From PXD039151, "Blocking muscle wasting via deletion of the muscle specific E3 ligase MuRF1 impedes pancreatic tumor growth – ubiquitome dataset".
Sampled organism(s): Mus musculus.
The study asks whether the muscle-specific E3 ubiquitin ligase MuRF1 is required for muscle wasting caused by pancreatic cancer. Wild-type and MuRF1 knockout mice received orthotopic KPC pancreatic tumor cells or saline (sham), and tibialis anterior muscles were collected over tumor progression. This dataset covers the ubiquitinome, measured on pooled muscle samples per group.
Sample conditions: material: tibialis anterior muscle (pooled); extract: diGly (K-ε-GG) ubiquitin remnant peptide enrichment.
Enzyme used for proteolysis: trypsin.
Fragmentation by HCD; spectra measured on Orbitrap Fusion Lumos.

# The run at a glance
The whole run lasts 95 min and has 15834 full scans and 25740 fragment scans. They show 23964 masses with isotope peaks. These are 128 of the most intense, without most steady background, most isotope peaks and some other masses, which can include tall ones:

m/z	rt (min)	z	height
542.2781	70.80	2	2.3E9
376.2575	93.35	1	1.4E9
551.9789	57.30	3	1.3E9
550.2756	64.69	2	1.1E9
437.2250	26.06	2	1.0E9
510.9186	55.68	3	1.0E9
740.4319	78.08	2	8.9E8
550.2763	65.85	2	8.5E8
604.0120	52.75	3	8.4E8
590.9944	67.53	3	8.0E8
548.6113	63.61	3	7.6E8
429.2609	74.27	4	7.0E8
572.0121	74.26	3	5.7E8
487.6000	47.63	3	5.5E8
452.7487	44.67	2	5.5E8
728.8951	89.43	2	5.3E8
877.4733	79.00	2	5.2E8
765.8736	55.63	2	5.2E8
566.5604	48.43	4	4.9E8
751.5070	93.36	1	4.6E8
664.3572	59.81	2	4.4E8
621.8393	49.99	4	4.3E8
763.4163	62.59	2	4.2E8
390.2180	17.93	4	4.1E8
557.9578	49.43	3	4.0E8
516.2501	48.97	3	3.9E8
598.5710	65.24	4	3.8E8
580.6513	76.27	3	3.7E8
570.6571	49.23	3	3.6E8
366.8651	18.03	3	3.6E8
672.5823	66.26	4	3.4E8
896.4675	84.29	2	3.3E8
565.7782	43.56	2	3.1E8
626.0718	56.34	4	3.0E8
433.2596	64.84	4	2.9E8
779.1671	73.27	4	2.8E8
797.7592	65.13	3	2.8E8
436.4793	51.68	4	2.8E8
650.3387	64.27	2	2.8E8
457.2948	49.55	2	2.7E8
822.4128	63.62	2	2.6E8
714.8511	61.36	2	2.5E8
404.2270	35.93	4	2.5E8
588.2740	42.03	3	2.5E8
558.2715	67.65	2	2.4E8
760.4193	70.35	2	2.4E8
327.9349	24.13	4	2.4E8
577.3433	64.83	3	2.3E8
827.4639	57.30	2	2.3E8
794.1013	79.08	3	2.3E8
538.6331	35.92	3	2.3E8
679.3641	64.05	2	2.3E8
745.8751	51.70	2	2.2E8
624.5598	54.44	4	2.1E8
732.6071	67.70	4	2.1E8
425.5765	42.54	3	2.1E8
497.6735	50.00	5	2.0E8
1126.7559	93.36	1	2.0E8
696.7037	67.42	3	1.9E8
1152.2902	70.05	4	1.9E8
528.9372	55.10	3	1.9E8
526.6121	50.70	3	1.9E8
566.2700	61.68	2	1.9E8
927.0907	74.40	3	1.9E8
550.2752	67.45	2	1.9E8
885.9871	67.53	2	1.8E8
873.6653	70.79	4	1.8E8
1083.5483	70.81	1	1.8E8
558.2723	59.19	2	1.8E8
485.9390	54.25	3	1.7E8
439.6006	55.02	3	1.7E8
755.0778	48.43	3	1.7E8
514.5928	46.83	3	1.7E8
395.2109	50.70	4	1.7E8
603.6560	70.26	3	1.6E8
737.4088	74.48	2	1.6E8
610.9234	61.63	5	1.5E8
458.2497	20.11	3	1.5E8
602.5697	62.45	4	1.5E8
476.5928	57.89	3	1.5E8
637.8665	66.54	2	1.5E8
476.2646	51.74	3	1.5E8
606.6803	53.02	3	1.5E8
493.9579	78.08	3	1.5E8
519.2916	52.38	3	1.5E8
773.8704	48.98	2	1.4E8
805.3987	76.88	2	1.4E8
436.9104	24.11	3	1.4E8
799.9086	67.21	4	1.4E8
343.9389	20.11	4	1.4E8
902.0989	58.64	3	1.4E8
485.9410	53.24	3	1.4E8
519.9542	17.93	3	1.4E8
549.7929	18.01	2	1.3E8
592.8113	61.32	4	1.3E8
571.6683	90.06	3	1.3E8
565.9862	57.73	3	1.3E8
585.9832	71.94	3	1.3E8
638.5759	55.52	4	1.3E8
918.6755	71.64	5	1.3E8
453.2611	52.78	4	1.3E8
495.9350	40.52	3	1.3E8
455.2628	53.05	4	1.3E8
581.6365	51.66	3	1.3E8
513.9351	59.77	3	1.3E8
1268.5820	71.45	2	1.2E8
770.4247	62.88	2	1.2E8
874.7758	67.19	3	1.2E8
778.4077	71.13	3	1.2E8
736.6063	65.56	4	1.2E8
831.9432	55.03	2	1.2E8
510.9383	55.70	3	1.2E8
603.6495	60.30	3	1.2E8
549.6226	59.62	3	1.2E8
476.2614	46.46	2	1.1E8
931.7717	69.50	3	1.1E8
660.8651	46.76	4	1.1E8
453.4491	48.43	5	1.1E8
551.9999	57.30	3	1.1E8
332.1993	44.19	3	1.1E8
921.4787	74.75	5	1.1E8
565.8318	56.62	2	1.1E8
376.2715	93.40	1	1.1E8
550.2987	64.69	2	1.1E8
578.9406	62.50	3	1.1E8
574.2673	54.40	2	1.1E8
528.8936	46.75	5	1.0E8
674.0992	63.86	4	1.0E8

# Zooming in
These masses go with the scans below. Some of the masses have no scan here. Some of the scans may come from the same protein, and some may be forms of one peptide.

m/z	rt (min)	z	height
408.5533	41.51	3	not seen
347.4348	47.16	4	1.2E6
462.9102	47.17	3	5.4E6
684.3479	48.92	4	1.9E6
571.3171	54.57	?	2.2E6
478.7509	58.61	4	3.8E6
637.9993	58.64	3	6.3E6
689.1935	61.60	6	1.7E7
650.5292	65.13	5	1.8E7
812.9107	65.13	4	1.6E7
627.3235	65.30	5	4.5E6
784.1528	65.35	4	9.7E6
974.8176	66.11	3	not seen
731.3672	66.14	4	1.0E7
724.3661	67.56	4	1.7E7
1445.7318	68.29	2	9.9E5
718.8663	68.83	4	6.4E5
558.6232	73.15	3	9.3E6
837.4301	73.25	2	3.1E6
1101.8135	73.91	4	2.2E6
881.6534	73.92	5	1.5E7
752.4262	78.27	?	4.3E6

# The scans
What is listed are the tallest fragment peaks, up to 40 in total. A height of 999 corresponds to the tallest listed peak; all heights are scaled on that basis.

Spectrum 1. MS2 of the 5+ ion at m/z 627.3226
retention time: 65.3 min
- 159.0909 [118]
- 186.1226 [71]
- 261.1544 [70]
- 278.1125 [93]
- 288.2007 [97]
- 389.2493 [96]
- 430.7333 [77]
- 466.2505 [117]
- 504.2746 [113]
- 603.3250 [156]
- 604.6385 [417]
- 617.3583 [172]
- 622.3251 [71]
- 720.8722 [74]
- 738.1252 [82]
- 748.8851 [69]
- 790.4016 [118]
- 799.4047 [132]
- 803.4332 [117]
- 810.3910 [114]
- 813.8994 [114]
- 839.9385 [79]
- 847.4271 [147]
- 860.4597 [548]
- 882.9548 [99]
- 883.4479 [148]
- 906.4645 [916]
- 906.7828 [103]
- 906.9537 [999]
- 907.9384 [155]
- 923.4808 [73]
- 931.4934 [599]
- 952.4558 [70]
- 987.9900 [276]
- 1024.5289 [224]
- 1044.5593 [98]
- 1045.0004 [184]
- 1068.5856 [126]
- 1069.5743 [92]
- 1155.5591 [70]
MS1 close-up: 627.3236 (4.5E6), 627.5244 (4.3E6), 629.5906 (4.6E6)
Putative IDs:
1) GKVEAHFSLVHYAGTVDYNIAGWLDKNK	secure, 99%
Source protein: Myosin-1 (Myh1, Q5SX40)
Peak identities:
261.1544 y(2)
389.2493 y(3)
504.2746 y(4)
617.3583 y(5)
803.4332 y(6)
860.4597 y(7)
430.7333 y(7)^2+
931.4934 y(8)
466.2505 y(8)^2+
847.4271 y(15)^2+
882.9548 y(16)^2+
883.4479 y(23)^3+
186.1226 b(2)
622.3251 b(6)
1068.5856 b(10)
603.3250 b(11)^2+
748.8851 b(14)^2+
799.4047 b(15)^2+
906.4645 b(17)^2+
604.6385 b(17)^3+
987.9900 b(18)^2+
1045.0004 b(19)^2+
810.3910 y(14)-NH3^2+
790.4016 b(15)-H2O^2+
839.9385 b(16)-H2O^2+
278.1125 int YN
159.0909 imm. W

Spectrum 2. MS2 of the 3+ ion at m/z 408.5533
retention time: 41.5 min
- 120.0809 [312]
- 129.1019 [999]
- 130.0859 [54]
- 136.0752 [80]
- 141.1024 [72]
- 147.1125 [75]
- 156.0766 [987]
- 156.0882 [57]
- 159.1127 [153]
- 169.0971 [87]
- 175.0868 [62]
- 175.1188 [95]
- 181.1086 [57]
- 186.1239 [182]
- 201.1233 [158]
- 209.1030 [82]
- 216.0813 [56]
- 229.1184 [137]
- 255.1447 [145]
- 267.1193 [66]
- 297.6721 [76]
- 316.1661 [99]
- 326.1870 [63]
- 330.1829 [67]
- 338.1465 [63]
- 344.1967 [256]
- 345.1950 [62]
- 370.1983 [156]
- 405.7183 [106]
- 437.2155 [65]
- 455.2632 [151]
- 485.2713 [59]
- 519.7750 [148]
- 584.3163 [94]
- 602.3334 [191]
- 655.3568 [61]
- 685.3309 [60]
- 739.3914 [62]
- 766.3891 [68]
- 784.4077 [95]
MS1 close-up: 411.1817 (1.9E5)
Putative IDs:
1) GKVEAHFSLVH	probable, 90%
Source protein: Myosin-1 (Myh1, Q5SX40)
Peak identities:
156.0766 y(1)
255.1447 y(2)
455.2632 y(4)
602.3334 y(5)
739.3914 y(6)
370.1983 y(6)^2+
405.7183 y(7)^2+
519.7750 y(9)^2+
186.1239 b(2)
485.2713 b(5)
584.3163 y(5)-H2O
169.0971 b(2)-NH3
181.1086 int AH-CO
201.1233 int SL
209.1030 int AH
229.1184 int VE
338.1465 int EAH
437.2155 int VEAH
120.0809 imm. F

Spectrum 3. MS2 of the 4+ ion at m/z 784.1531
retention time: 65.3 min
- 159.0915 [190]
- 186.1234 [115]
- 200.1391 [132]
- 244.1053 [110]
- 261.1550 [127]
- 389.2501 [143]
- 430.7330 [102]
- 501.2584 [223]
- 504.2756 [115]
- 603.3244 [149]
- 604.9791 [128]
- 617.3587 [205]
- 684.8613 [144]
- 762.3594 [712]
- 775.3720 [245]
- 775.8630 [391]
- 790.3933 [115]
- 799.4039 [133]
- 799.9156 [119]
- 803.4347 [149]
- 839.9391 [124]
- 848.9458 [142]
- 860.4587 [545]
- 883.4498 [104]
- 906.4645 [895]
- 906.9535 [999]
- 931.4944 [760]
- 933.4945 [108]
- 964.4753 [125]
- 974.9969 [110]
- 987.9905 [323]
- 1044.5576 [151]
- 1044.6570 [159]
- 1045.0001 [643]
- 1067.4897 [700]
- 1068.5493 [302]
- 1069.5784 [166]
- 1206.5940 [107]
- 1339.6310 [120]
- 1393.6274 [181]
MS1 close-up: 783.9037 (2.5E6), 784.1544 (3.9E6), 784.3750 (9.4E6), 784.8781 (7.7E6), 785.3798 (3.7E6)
Putative IDs:
1) GKVEAHFSLVHYAGTVDYNIAGWLDKNK picked at isotope +1	secure, 99%
Source protein: Myosin-1 (Myh1, Q5SX40)
Peak identities:
261.1550 y(2)
389.2501 y(3)
504.2756 y(4)
617.3587 y(5)
803.4347 y(6)
860.4587 y(7)
430.7330 y(7)^2+
931.4944 y(8)
964.4753 y(17)^2+
883.4498 y(23)^3+
186.1234 b(2)
603.3244 b(11)^2+
684.8613 b(12)^2+
799.4039 b(15)^2+
848.9458 b(16)^2+
906.4645 b(17)^2+
987.9905 b(18)^2+
1045.0001 b(19)^2+
790.3933 b(15)-H2O^2+
839.9391 b(16)-H2O^2+
244.1053 int GW
159.0915 imm. W

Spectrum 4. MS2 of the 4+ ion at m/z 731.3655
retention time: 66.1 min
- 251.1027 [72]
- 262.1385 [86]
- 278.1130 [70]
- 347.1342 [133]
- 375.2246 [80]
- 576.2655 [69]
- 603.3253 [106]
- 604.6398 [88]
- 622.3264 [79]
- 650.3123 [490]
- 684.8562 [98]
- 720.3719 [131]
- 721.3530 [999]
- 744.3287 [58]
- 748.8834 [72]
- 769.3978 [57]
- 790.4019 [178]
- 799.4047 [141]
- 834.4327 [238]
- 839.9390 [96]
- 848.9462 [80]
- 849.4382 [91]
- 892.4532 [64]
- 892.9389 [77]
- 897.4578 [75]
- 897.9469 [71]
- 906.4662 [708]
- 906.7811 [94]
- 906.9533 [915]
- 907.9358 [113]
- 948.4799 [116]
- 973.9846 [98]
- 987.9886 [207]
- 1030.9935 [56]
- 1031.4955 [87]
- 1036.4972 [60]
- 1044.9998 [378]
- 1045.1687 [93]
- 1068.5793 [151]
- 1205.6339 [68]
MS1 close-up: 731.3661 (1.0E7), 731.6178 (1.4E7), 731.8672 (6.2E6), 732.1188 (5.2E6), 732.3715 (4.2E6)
Compared with scan 1, this peptide measures about 210.14 Da lighter. Shared peaks include that scan's b(10), b(11)^2+, b(14)^2+, b(15)^2+, b(17)^2+, b(17)^3+, b(18)^2+ and b(19)^2+. Moved by the same mass: scan 1's y(7) to 650.3123 (y(5) here), y(8) to 721.3530 (y(6) here).
Putative IDs:
1) GKVEAHFSLVHYAGTVDYNIAGW[+31.9898]LDK	probable, 90%
Source protein: Myosin-1 (Myh1, Q5SX40)
Peak identities:
262.1385 y(2)
375.2246 y(3)
650.3123 y(5)
721.3530 y(6)
834.4327 y(7)
948.4799 y(8)
622.3264 b(6)
769.3978 b(7)
1068.5793 b(10)
1205.6339 b(11)
603.3253 b(11)^2+
684.8562 b(12)^2+
720.3719 b(13)^2+
748.8834 b(14)^2+
799.4047 b(15)^2+
848.9462 b(16)^2+
906.4662 b(17)^2+
604.6398 b(17)^3+
987.9886 b(18)^2+
1044.9998 b(19)^2+
576.2655 y(4)-NH3
790.4019 b(15)-H2O^2+
839.9390 b(16)-H2O^2+
897.4578 b(17)-H2O^2+
897.9469 b(17)-NH3^2+
1036.4972 b(19)-NH3^2+
278.1130 int YN
347.1342 int AGW[+31.9898]

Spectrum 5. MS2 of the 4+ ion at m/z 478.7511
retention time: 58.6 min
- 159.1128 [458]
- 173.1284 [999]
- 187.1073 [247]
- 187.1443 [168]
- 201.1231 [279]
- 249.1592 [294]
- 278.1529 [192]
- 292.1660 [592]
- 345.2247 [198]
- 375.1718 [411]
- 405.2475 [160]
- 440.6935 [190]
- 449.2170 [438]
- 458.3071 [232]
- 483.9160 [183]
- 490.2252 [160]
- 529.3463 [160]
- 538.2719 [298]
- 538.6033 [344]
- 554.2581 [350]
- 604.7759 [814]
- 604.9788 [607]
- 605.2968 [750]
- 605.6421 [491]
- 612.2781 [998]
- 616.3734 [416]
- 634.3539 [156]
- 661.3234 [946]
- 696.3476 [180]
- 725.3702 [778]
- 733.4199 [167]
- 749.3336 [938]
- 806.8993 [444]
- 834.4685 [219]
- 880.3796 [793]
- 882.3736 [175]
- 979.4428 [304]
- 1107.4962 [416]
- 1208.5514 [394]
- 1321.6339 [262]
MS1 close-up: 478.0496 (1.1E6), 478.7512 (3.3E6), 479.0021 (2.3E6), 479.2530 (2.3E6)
Putative IDs:
1) VSIYKLTGAVMHYGNMK	secure, 99%
Source protein: Myosin-1 (Myh1, Q5SX40) (or a close relative)
Peak identities:
278.1529 y(2)
449.2170 y(4)
612.2781 y(5)
749.3336 y(6)
375.1718 y(6)^2+
880.3796 y(7)
440.6935 y(7)^2+
979.4428 y(8)
490.2252 y(8)^2+
1107.4962 y(10)
554.2581 y(10)^2+
1208.5514 y(11)
604.7759 y(11)^2+
1321.6339 y(12)
661.3234 y(12)^2+
725.3702 y(13)^2+
483.9160 y(13)^3+
806.8993 y(14)^2+
538.2719 y(14)^3+
604.9788 y(16)^3+
187.1073 b(2)
159.1128 a(2)
173.1284 int SI-CO
201.1231 int SI
292.1660 int YK
405.2475 int IYK
538.6033 y(14)^3+ isotope

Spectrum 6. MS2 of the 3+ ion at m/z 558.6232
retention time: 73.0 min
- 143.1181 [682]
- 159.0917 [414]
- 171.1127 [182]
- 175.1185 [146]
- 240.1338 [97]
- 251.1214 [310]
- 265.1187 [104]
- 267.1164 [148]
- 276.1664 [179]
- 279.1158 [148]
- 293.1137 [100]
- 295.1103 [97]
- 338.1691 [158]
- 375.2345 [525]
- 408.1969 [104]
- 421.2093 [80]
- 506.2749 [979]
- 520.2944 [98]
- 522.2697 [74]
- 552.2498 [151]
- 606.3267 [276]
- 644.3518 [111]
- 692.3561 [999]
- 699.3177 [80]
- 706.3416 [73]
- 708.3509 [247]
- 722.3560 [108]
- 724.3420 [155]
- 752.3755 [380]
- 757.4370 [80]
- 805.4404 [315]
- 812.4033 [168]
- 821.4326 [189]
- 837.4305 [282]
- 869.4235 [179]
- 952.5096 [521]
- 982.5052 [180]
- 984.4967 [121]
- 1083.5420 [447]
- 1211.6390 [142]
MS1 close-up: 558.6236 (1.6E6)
Putative IDs:
1) AVYEKMFLWMVTR	secure, 99%
Source protein: Myosin-1 (Myh1, Q5SX40) (or a close relative)
Peak identities:
175.1185 y(1)
276.1664 y(2)
375.2345 y(3)
506.2749 y(4)
692.3561 y(5)
805.4404 y(6)
952.5096 y(7)
1083.5420 y(8)
1211.6390 y(9)
606.3267 y(9)^2+
752.3755 y(11)^2+
171.1127 b(2)
722.3560 b(6)
869.4235 b(7)
982.5052 b(8)
338.1691 y(5)-NH3^2+
143.1181 a(2)
837.4305 prec^2+
251.1214 int MF-CO
265.1187 int YE-CO
279.1158 int MF
293.1137 int YE
421.2093 int YEK
520.2944 int KMFL
552.2498 int YEKM
159.0917 imm. W

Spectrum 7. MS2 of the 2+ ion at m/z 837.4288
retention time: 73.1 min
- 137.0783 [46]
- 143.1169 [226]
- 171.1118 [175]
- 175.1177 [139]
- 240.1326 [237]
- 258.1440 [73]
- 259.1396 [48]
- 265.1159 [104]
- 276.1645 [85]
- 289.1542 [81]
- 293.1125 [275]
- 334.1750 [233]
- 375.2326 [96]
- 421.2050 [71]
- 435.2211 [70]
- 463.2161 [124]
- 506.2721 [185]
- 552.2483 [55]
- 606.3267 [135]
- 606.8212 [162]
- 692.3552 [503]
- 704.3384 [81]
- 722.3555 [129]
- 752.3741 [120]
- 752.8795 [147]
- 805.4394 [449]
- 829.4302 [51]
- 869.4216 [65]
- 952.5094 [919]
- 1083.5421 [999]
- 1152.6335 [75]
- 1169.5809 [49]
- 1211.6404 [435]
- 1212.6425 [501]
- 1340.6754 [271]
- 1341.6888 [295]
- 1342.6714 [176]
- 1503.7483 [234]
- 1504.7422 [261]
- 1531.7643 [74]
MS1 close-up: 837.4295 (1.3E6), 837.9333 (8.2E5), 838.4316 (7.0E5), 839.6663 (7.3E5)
The same neutral mass as scan 6, in a different charge state and at about the same time. Shared peaks include scan 6's y(4), y(5), y(6), y(7), y(8), y(9), y(9)^2+ and y(11)^2+.
Putative IDs:
1) AVYEKMFLWMVTR	secure, 99%
Source protein: Myosin-1 (Myh1, Q5SX40) (or a close relative)
Peak identities:
175.1177 y(1)
276.1645 y(2)
375.2326 y(3)
506.2721 y(4)
692.3552 y(5)
805.4394 y(6)
952.5094 y(7)
1083.5421 y(8)
1211.6404 y(9)
606.3267 y(9)^2+
1340.6754 y(10)
1503.7483 y(11)
752.3741 y(11)^2+
171.1118 b(2)
334.1750 b(3)
463.2161 b(4)
722.3555 b(6)
869.4216 b(7)
435.2211 b(7)^2+
259.1396 y(2)-NH3
704.3384 b(6)-H2O
143.1169 a(2)
240.1326 int EK-H2O
258.1440 int EK
265.1159 int YE-CO
293.1125 int YE
421.2050 int YEK
552.2483 int YEKM
752.8795 y(11)^2+ isotope
1212.6425 y(9) isotope
1341.6888 y(10) isotope
1504.7422 y(11) isotope

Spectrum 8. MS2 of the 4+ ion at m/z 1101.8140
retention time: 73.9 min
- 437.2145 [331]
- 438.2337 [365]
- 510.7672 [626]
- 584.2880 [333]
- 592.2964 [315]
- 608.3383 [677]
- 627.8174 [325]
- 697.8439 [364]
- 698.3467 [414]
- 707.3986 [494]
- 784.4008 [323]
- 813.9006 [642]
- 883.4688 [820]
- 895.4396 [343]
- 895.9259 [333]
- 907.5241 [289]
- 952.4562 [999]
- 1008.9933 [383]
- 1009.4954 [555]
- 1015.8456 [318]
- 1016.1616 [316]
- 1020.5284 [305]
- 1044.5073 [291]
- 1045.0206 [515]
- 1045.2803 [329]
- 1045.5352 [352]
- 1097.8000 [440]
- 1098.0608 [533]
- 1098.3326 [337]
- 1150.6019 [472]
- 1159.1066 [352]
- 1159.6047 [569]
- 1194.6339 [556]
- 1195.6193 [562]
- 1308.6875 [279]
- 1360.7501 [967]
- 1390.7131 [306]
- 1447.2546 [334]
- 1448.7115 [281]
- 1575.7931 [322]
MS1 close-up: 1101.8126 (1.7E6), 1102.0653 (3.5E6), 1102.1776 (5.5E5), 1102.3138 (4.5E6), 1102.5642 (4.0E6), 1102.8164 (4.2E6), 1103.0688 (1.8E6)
Putative IDs:
1) VEAHFSLVHYAGTVDYNIAGWLDKNKDPLNETVVGLYQK	secure, 99%
Source protein: Myosin-1 (Myh1, Q5SX40)
Peak identities:
438.2337 y(3)
608.3383 y(5)
707.3986 y(6)
907.5241 y(8)
1150.6019 y(10)
1360.7501 y(12)
1159.1066 y(20)^2+
1194.6339 y(21)^2+
1447.2546 y(25)^2+
1575.7931 y(28)^2+
437.2145 b(4)
584.2880 b(5)
784.4008 b(7)
883.4688 b(8)
1020.5284 b(9)
510.7672 b(9)^2+
592.2964 b(10)^2+
627.8174 b(11)^2+
813.9006 b(15)^2+
895.4396 b(16)^2+
952.4562 b(17)^2+
1008.9933 b(18)^2+
1044.5073 b(19)^2+
697.8439 b(13)-H2O^2+
698.3467 b(13)-H2O^2+ isotope
1009.4954 b(18)^2+ isotope
1159.6047 y(20)^2+ isotope

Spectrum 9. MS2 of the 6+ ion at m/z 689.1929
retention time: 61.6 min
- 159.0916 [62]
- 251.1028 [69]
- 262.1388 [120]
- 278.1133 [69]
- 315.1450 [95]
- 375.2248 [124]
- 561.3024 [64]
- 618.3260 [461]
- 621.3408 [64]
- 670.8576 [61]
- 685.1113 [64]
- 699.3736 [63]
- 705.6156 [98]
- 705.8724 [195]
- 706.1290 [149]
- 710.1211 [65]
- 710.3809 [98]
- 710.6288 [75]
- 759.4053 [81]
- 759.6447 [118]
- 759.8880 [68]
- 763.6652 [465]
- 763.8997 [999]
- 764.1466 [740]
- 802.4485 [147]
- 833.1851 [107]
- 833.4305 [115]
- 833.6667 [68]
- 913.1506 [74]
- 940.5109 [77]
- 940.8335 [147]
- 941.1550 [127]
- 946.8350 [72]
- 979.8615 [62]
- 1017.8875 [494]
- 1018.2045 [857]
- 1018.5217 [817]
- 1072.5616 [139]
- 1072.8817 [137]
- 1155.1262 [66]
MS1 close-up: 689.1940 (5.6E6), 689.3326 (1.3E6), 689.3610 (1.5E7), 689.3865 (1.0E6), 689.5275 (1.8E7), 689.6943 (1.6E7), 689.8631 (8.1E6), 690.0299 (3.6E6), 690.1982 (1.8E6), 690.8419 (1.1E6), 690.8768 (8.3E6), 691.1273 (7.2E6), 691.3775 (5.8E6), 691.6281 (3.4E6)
Putative IDs:
1) SNNFQKPKPAKGKVEAHFSLVHYAGTVDYNIAGWLDK	uncertain, 60%
Source protein: Myosin-1 (Myh1, Q5SX40), if the peptide is right
Peak identities:
262.1388 y(2)
375.2248 y(3)
561.3024 y(4)
618.3260 y(5)
802.4485 y(7)
621.3408 b(17)^3+
699.3736 b(19)^3+
159.0916 imm. W

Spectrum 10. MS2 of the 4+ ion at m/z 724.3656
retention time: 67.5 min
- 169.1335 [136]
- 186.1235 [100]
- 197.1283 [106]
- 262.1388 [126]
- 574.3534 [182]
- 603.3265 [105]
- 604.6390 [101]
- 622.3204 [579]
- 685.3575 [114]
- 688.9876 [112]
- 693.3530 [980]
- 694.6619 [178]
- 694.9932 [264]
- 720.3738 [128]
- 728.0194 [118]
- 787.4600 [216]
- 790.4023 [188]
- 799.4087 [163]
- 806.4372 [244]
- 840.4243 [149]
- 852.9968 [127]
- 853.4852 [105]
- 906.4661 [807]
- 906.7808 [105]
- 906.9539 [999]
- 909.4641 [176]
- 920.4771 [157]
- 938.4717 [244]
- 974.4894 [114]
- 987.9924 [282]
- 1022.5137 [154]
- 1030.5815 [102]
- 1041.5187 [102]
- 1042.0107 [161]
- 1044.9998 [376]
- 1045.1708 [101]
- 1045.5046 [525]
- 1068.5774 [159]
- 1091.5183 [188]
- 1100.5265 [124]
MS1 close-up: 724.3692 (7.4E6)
Putative IDs:
1) GKVEAHFSLVHYAGTVDYNIAGW[+3.9949]LDK	uncertain, 40%
Source protein: Myosin-1 (Myh1, Q5SX40), if the peptide is right
Peak identities:
262.1388 y(2)
693.3530 y(6)
806.4372 y(7)
920.4771 y(8)
186.1235 b(2)
622.3204 b(6)
1068.5774 b(10)
603.3265 b(11)^2+
720.3738 b(13)^2+
799.4087 b(15)^2+
906.4661 b(17)^2+
604.6390 b(17)^3+
987.9924 b(18)^2+
1044.9998 b(19)^2+
790.4023 b(15)-H2O^2+
840.4243 b(16)-NH3^2+
1045.5046 b(19)^2+ isotope

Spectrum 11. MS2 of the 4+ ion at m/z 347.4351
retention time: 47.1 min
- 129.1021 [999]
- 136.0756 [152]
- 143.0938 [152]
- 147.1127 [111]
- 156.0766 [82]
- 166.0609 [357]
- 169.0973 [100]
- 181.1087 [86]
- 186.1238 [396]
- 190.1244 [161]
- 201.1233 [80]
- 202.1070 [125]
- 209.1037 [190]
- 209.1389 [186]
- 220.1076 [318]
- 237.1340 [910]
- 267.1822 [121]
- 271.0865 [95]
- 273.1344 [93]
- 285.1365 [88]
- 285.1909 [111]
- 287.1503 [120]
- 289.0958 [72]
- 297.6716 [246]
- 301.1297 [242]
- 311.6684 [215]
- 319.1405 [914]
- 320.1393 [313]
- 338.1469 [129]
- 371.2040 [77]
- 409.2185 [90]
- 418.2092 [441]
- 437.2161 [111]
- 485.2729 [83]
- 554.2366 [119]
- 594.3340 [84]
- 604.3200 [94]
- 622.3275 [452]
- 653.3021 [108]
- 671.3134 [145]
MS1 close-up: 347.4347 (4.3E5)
Relative to scan 2, this peptide measures about 163.07 Da heavier. The peaks in common include scan 2's b(2) and b(5). Moved by the same mass: that scan's y(1) to 319.1405 (y(2) here), y(2) to 418.2092 (y(3) here).
Putative IDs:
1) GKVEAHFSLVHY	secure, 99%
Source protein: Myosin-1 (Myh1, Q5SX40)
Peak identities:
319.1405 y(2)
418.2092 y(3)
186.1238 b(2)
285.1909 b(3)
485.2729 b(5)
622.3275 b(6)
311.6684 b(6)^2+
301.1297 y(2)-H2O
169.0973 b(2)-NH3
267.1822 b(3)-H2O
604.3200 b(6)-H2O
594.3340 a(6)
338.1469 int EAH
437.2161 int VEAH
136.0756 imm. Y

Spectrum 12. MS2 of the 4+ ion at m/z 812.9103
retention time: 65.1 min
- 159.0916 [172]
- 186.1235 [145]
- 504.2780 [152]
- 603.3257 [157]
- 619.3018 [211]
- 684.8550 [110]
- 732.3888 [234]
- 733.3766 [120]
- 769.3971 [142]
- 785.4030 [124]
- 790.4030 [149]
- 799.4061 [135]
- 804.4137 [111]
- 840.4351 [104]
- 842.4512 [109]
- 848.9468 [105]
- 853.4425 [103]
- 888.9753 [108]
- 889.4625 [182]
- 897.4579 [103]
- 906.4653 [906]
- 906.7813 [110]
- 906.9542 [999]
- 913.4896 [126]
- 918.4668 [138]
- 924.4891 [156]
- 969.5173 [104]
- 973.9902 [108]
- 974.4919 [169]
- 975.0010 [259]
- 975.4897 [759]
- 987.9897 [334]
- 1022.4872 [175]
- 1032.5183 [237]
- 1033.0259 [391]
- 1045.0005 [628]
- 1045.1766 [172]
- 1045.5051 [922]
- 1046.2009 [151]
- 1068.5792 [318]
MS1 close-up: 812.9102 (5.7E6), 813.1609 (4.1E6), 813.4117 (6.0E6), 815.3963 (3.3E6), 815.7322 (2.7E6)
Putative IDs:
1) GKVEAHFSLVHYAGTVDYNIAGWLDK[+114.0429]N[+0.9840]K picked at isotope +1	probable, 90%
Source protein: Myosin-1 (Myh1, Q5SX40)
Peak identities:
504.2780 y(3)
619.3018 y(4)
732.3888 y(5)
918.4668 y(6)
975.4897 y(7)
186.1235 b(2)
769.3971 b(7)
969.5173 b(9)
1068.5792 b(10)
603.3257 b(11)^2+
684.8550 b(12)^2+
799.4061 b(15)^2+
848.9468 b(16)^2+
906.4653 b(17)^2+
987.9897 b(18)^2+
1045.0005 b(19)^2+
790.4030 b(15)-H2O^2+
840.4351 b(16)-NH3^2+
897.4579 b(17)-H2O^2+
159.0916 imm. W
1045.5051 b(19)^2+ isotope

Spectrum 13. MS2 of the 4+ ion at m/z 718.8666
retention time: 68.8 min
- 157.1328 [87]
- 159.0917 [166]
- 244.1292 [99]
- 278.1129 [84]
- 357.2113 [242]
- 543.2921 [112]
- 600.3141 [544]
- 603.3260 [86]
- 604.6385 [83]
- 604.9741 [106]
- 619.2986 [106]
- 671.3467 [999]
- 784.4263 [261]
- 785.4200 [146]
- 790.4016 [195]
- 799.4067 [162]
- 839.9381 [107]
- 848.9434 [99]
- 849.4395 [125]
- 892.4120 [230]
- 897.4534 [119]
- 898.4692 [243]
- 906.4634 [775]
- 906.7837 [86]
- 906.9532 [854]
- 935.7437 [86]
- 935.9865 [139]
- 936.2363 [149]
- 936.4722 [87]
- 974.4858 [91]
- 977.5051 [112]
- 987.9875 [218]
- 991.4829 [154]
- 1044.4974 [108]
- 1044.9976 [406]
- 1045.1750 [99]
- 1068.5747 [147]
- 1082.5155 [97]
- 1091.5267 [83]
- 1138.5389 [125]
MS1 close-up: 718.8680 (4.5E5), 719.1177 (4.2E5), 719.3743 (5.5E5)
Putative IDs:
1) GKVEAHFSLVHYAGTVDYNIAGWLD[-18.0106]K	uncertain, 40%
Source protein: Myosin-1 (Myh1, Q5SX40), if the peptide is right
Peak identities:
244.1292 y(2)
357.2113 y(3)
543.2921 y(4)
600.3141 y(5)
671.3467 y(6)
784.4263 y(7)
898.4692 y(8)
1068.5747 b(10)
603.3260 b(11)^2+
799.4067 b(15)^2+
848.9434 b(16)^2+
906.4634 b(17)^2+
604.6385 b(17)^3+
987.9875 b(18)^2+
1044.9976 b(19)^2+
1044.4974 y(9)-NH3
790.4016 b(15)-H2O^2+
839.9381 b(16)-H2O^2+
897.4534 b(17)-H2O^2+
278.1129 int YN
159.0917 imm. W
604.9741 b(17)^3+ isotope
849.4395 b(16)^2+ isotope

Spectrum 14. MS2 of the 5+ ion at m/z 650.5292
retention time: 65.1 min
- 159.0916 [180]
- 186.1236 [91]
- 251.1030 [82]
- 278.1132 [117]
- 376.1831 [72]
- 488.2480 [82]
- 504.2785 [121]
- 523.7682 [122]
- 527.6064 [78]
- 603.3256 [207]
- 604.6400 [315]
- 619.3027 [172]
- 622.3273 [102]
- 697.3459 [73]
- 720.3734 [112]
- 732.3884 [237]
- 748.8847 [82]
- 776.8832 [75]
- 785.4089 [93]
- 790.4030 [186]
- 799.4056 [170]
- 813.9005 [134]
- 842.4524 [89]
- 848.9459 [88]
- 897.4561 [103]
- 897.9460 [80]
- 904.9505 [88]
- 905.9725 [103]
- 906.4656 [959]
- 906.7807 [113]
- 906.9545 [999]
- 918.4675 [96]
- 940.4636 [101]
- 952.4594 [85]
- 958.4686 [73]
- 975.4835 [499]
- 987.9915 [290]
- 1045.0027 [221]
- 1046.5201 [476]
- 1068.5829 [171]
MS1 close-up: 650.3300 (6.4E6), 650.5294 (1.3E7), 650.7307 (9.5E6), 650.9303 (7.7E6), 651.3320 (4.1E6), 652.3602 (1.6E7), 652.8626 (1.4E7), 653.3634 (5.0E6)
Putative IDs:
1) GKVEAHFSLVHYAGTVDYNIAGWLDK[+114.0429]N[+0.9840]K picked at isotope +1	probable, 90%
Source protein: Myosin-1 (Myh1, Q5SX40)
Peak identities:
504.2785 y(3)
619.3027 y(4)
732.3884 y(5)
918.4675 y(6)
975.4835 y(7)
488.2480 y(7)^2+
1046.5201 y(8)
523.7682 y(8)^2+
904.9505 y(15)^2+
940.4636 y(16)^2+
186.1236 b(2)
622.3273 b(6)
1068.5829 b(10)
603.3256 b(11)^2+
720.3734 b(13)^2+
748.8847 b(14)^2+
799.4056 b(15)^2+
848.9459 b(16)^2+
906.4656 b(17)^2+
604.6400 b(17)^3+
987.9915 b(18)^2+
1045.0027 b(19)^2+
958.4686 y(7)-NH3
790.4030 b(15)-H2O^2+
897.4561 b(17)-H2O^2+
897.9460 b(17)-NH3^2+
278.1132 int YN
159.0916 imm. W

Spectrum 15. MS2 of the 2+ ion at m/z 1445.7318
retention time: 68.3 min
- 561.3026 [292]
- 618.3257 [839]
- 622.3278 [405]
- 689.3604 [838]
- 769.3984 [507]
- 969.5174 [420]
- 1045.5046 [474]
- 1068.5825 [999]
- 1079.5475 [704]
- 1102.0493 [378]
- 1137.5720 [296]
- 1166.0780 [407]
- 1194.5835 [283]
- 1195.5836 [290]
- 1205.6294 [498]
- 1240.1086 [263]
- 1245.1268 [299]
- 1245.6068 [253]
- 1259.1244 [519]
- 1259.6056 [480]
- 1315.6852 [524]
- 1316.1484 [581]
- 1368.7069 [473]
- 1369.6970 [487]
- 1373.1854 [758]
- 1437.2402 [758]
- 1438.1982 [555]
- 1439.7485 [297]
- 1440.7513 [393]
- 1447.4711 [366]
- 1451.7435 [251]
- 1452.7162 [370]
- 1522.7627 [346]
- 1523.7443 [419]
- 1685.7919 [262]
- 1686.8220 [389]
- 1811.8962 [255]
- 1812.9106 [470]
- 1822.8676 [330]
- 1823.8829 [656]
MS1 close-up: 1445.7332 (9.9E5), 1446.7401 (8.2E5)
Against scan 4, the neutral mass is about 31.98 Da lighter. Shared peaks include that scan's b(6), b(7), b(10) and b(11). Shifted by that mass: that scan's y(5) to 618.3257, y(6) to 689.3604.
Putative IDs:
1) GKVEAHFSLVHYAGTVDYNIAGWLDK	probable, 90%
Source protein: Myosin-1 (Myh1, Q5SX40)
Peak identities:
561.3026 y(4)
618.3257 y(5)
689.3604 y(6)
1079.5475 y(9)
1194.5835 y(10)
1451.7435 y(13)
1522.7627 y(14)
1685.7919 y(15)
1822.8676 y(16)
622.3278 b(6)
769.3984 b(7)
969.5174 b(9)
1068.5825 b(10)
1205.6294 b(11)
1368.7069 b(12)
1439.7485 b(13)
1811.8962 b(17)
1437.2402 prec-NH3^2+
1195.5836 y(10) isotope
1440.7513 b(13) isotope
1812.9106 b(17) isotope
1823.8829 y(16) isotope

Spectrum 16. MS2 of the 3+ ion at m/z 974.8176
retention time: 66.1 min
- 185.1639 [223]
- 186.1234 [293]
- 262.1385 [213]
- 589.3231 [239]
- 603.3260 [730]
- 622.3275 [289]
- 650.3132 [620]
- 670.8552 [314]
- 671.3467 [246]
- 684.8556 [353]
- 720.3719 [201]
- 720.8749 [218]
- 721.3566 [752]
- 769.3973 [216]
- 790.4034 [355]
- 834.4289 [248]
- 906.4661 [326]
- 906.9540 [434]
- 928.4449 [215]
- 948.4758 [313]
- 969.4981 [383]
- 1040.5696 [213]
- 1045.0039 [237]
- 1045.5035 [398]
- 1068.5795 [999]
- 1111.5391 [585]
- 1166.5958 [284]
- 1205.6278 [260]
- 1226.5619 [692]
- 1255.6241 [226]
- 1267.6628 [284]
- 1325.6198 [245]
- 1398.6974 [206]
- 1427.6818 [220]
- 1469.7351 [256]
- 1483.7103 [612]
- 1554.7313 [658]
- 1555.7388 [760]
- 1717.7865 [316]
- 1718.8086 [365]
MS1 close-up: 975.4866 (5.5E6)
Same neutral mass as scan 4, at another charge and at about the same time. The peaks in common include scan 4's b(13)^2+, b(17)^2+, b(19)^2+, y(2), y(5), y(6), y(7) and y(8).
Putative IDs:
1) GKVEAHFSLVHYAGTVDYNIAGW[+31.9898]LDK	probable, 85%
Source protein: Myosin-1 (Myh1, Q5SX40)
Peak identities:
262.1385 y(2)
650.3132 y(5)
721.3566 y(6)
834.4289 y(7)
948.4758 y(8)
1111.5391 y(9)
1226.5619 y(10)
1325.6198 y(11)
1483.7103 y(13)
1554.7313 y(14)
1717.7865 y(15)
186.1234 b(2)
622.3275 b(6)
769.3973 b(7)
969.4981 b(9)
1068.5795 b(10)
1205.6278 b(11)
603.3260 b(11)^2+
684.8556 b(12)^2+
720.3719 b(13)^2+
906.4661 b(17)^2+
1045.0039 b(19)^2+
790.4034 b(15)-H2O^2+
720.8749 b(13)^2+ isotope
1045.5035 b(19)^2+ isotope
1555.7388 y(14) isotope

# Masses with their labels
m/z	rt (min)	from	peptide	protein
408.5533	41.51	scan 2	GKVEAHFSLVH	Myh1
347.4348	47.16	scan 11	GKVEAHFSLVHY	Myh1
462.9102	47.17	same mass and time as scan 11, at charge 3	GKVEAHFSLVHY	Myh1
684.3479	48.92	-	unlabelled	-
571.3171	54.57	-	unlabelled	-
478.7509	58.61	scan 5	VSIYKLTGAVMHYGNMK	Myh1 (or a close relative)
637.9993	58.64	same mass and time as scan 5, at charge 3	VSIYKLTGAVMHYGNMK	Myh1 (or a close relative)
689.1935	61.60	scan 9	SNNFQKPKPAKGKVEAHFSLVHYAGTVDYNIAGWLDK (uncertain)	Myh1, if the peptide is right
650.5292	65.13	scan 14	GKVEAHFSLVHYAGTVDYNIAGWLDK[+114.0429]N[+0.9840]K picked at isotope +1	Myh1
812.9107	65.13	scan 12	GKVEAHFSLVHYAGTVDYNIAGWLDK[+114.0429]N[+0.9840]K picked at isotope +1	Myh1
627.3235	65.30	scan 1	GKVEAHFSLVHYAGTVDYNIAGWLDKNK	Myh1
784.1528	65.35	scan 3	GKVEAHFSLVHYAGTVDYNIAGWLDKNK picked at isotope +1	Myh1
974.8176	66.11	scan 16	GKVEAHFSLVHYAGTVDYNIAGW[+31.9898]LDK	Myh1
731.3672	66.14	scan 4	GKVEAHFSLVHYAGTVDYNIAGW[+31.9898]LDK	Myh1
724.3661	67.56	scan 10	GKVEAHFSLVHYAGTVDYNIAGW[+3.9949]LDK (only a guess)	Myh1, if the peptide is right
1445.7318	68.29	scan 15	GKVEAHFSLVHYAGTVDYNIAGWLDK	Myh1
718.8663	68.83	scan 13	GKVEAHFSLVHYAGTVDYNIAGWLD[-18.0106]K (only a guess)	Myh1, if the peptide is right
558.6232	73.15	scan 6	AVYEKMFLWMVTR	Myh1 (or a close relative)
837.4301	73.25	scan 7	AVYEKMFLWMVTR	Myh1 (or a close relative)
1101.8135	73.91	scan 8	VEAHFSLVHYAGTVDYNIAGWLDKNKDPLNETVVGLYQK	Myh1
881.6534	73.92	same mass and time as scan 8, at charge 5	VEAHFSLVHYAGTVDYNIAGWLDKNKDPLNETVVGLYQK	Myh1
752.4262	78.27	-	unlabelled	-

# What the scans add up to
- Scans 1, 2, 3, 4, 5, 6, 7, 8, 11, 12, 14, 15 and 16: 7 peptides of Myosin-1 (Myh1, Q5SX40). These scans cover residues 350-366, 433-445 and 574-614 of its 1942 residues. 2 of the peptides could also come from a close relative. Scans 9, 10 and 13 may belong here too.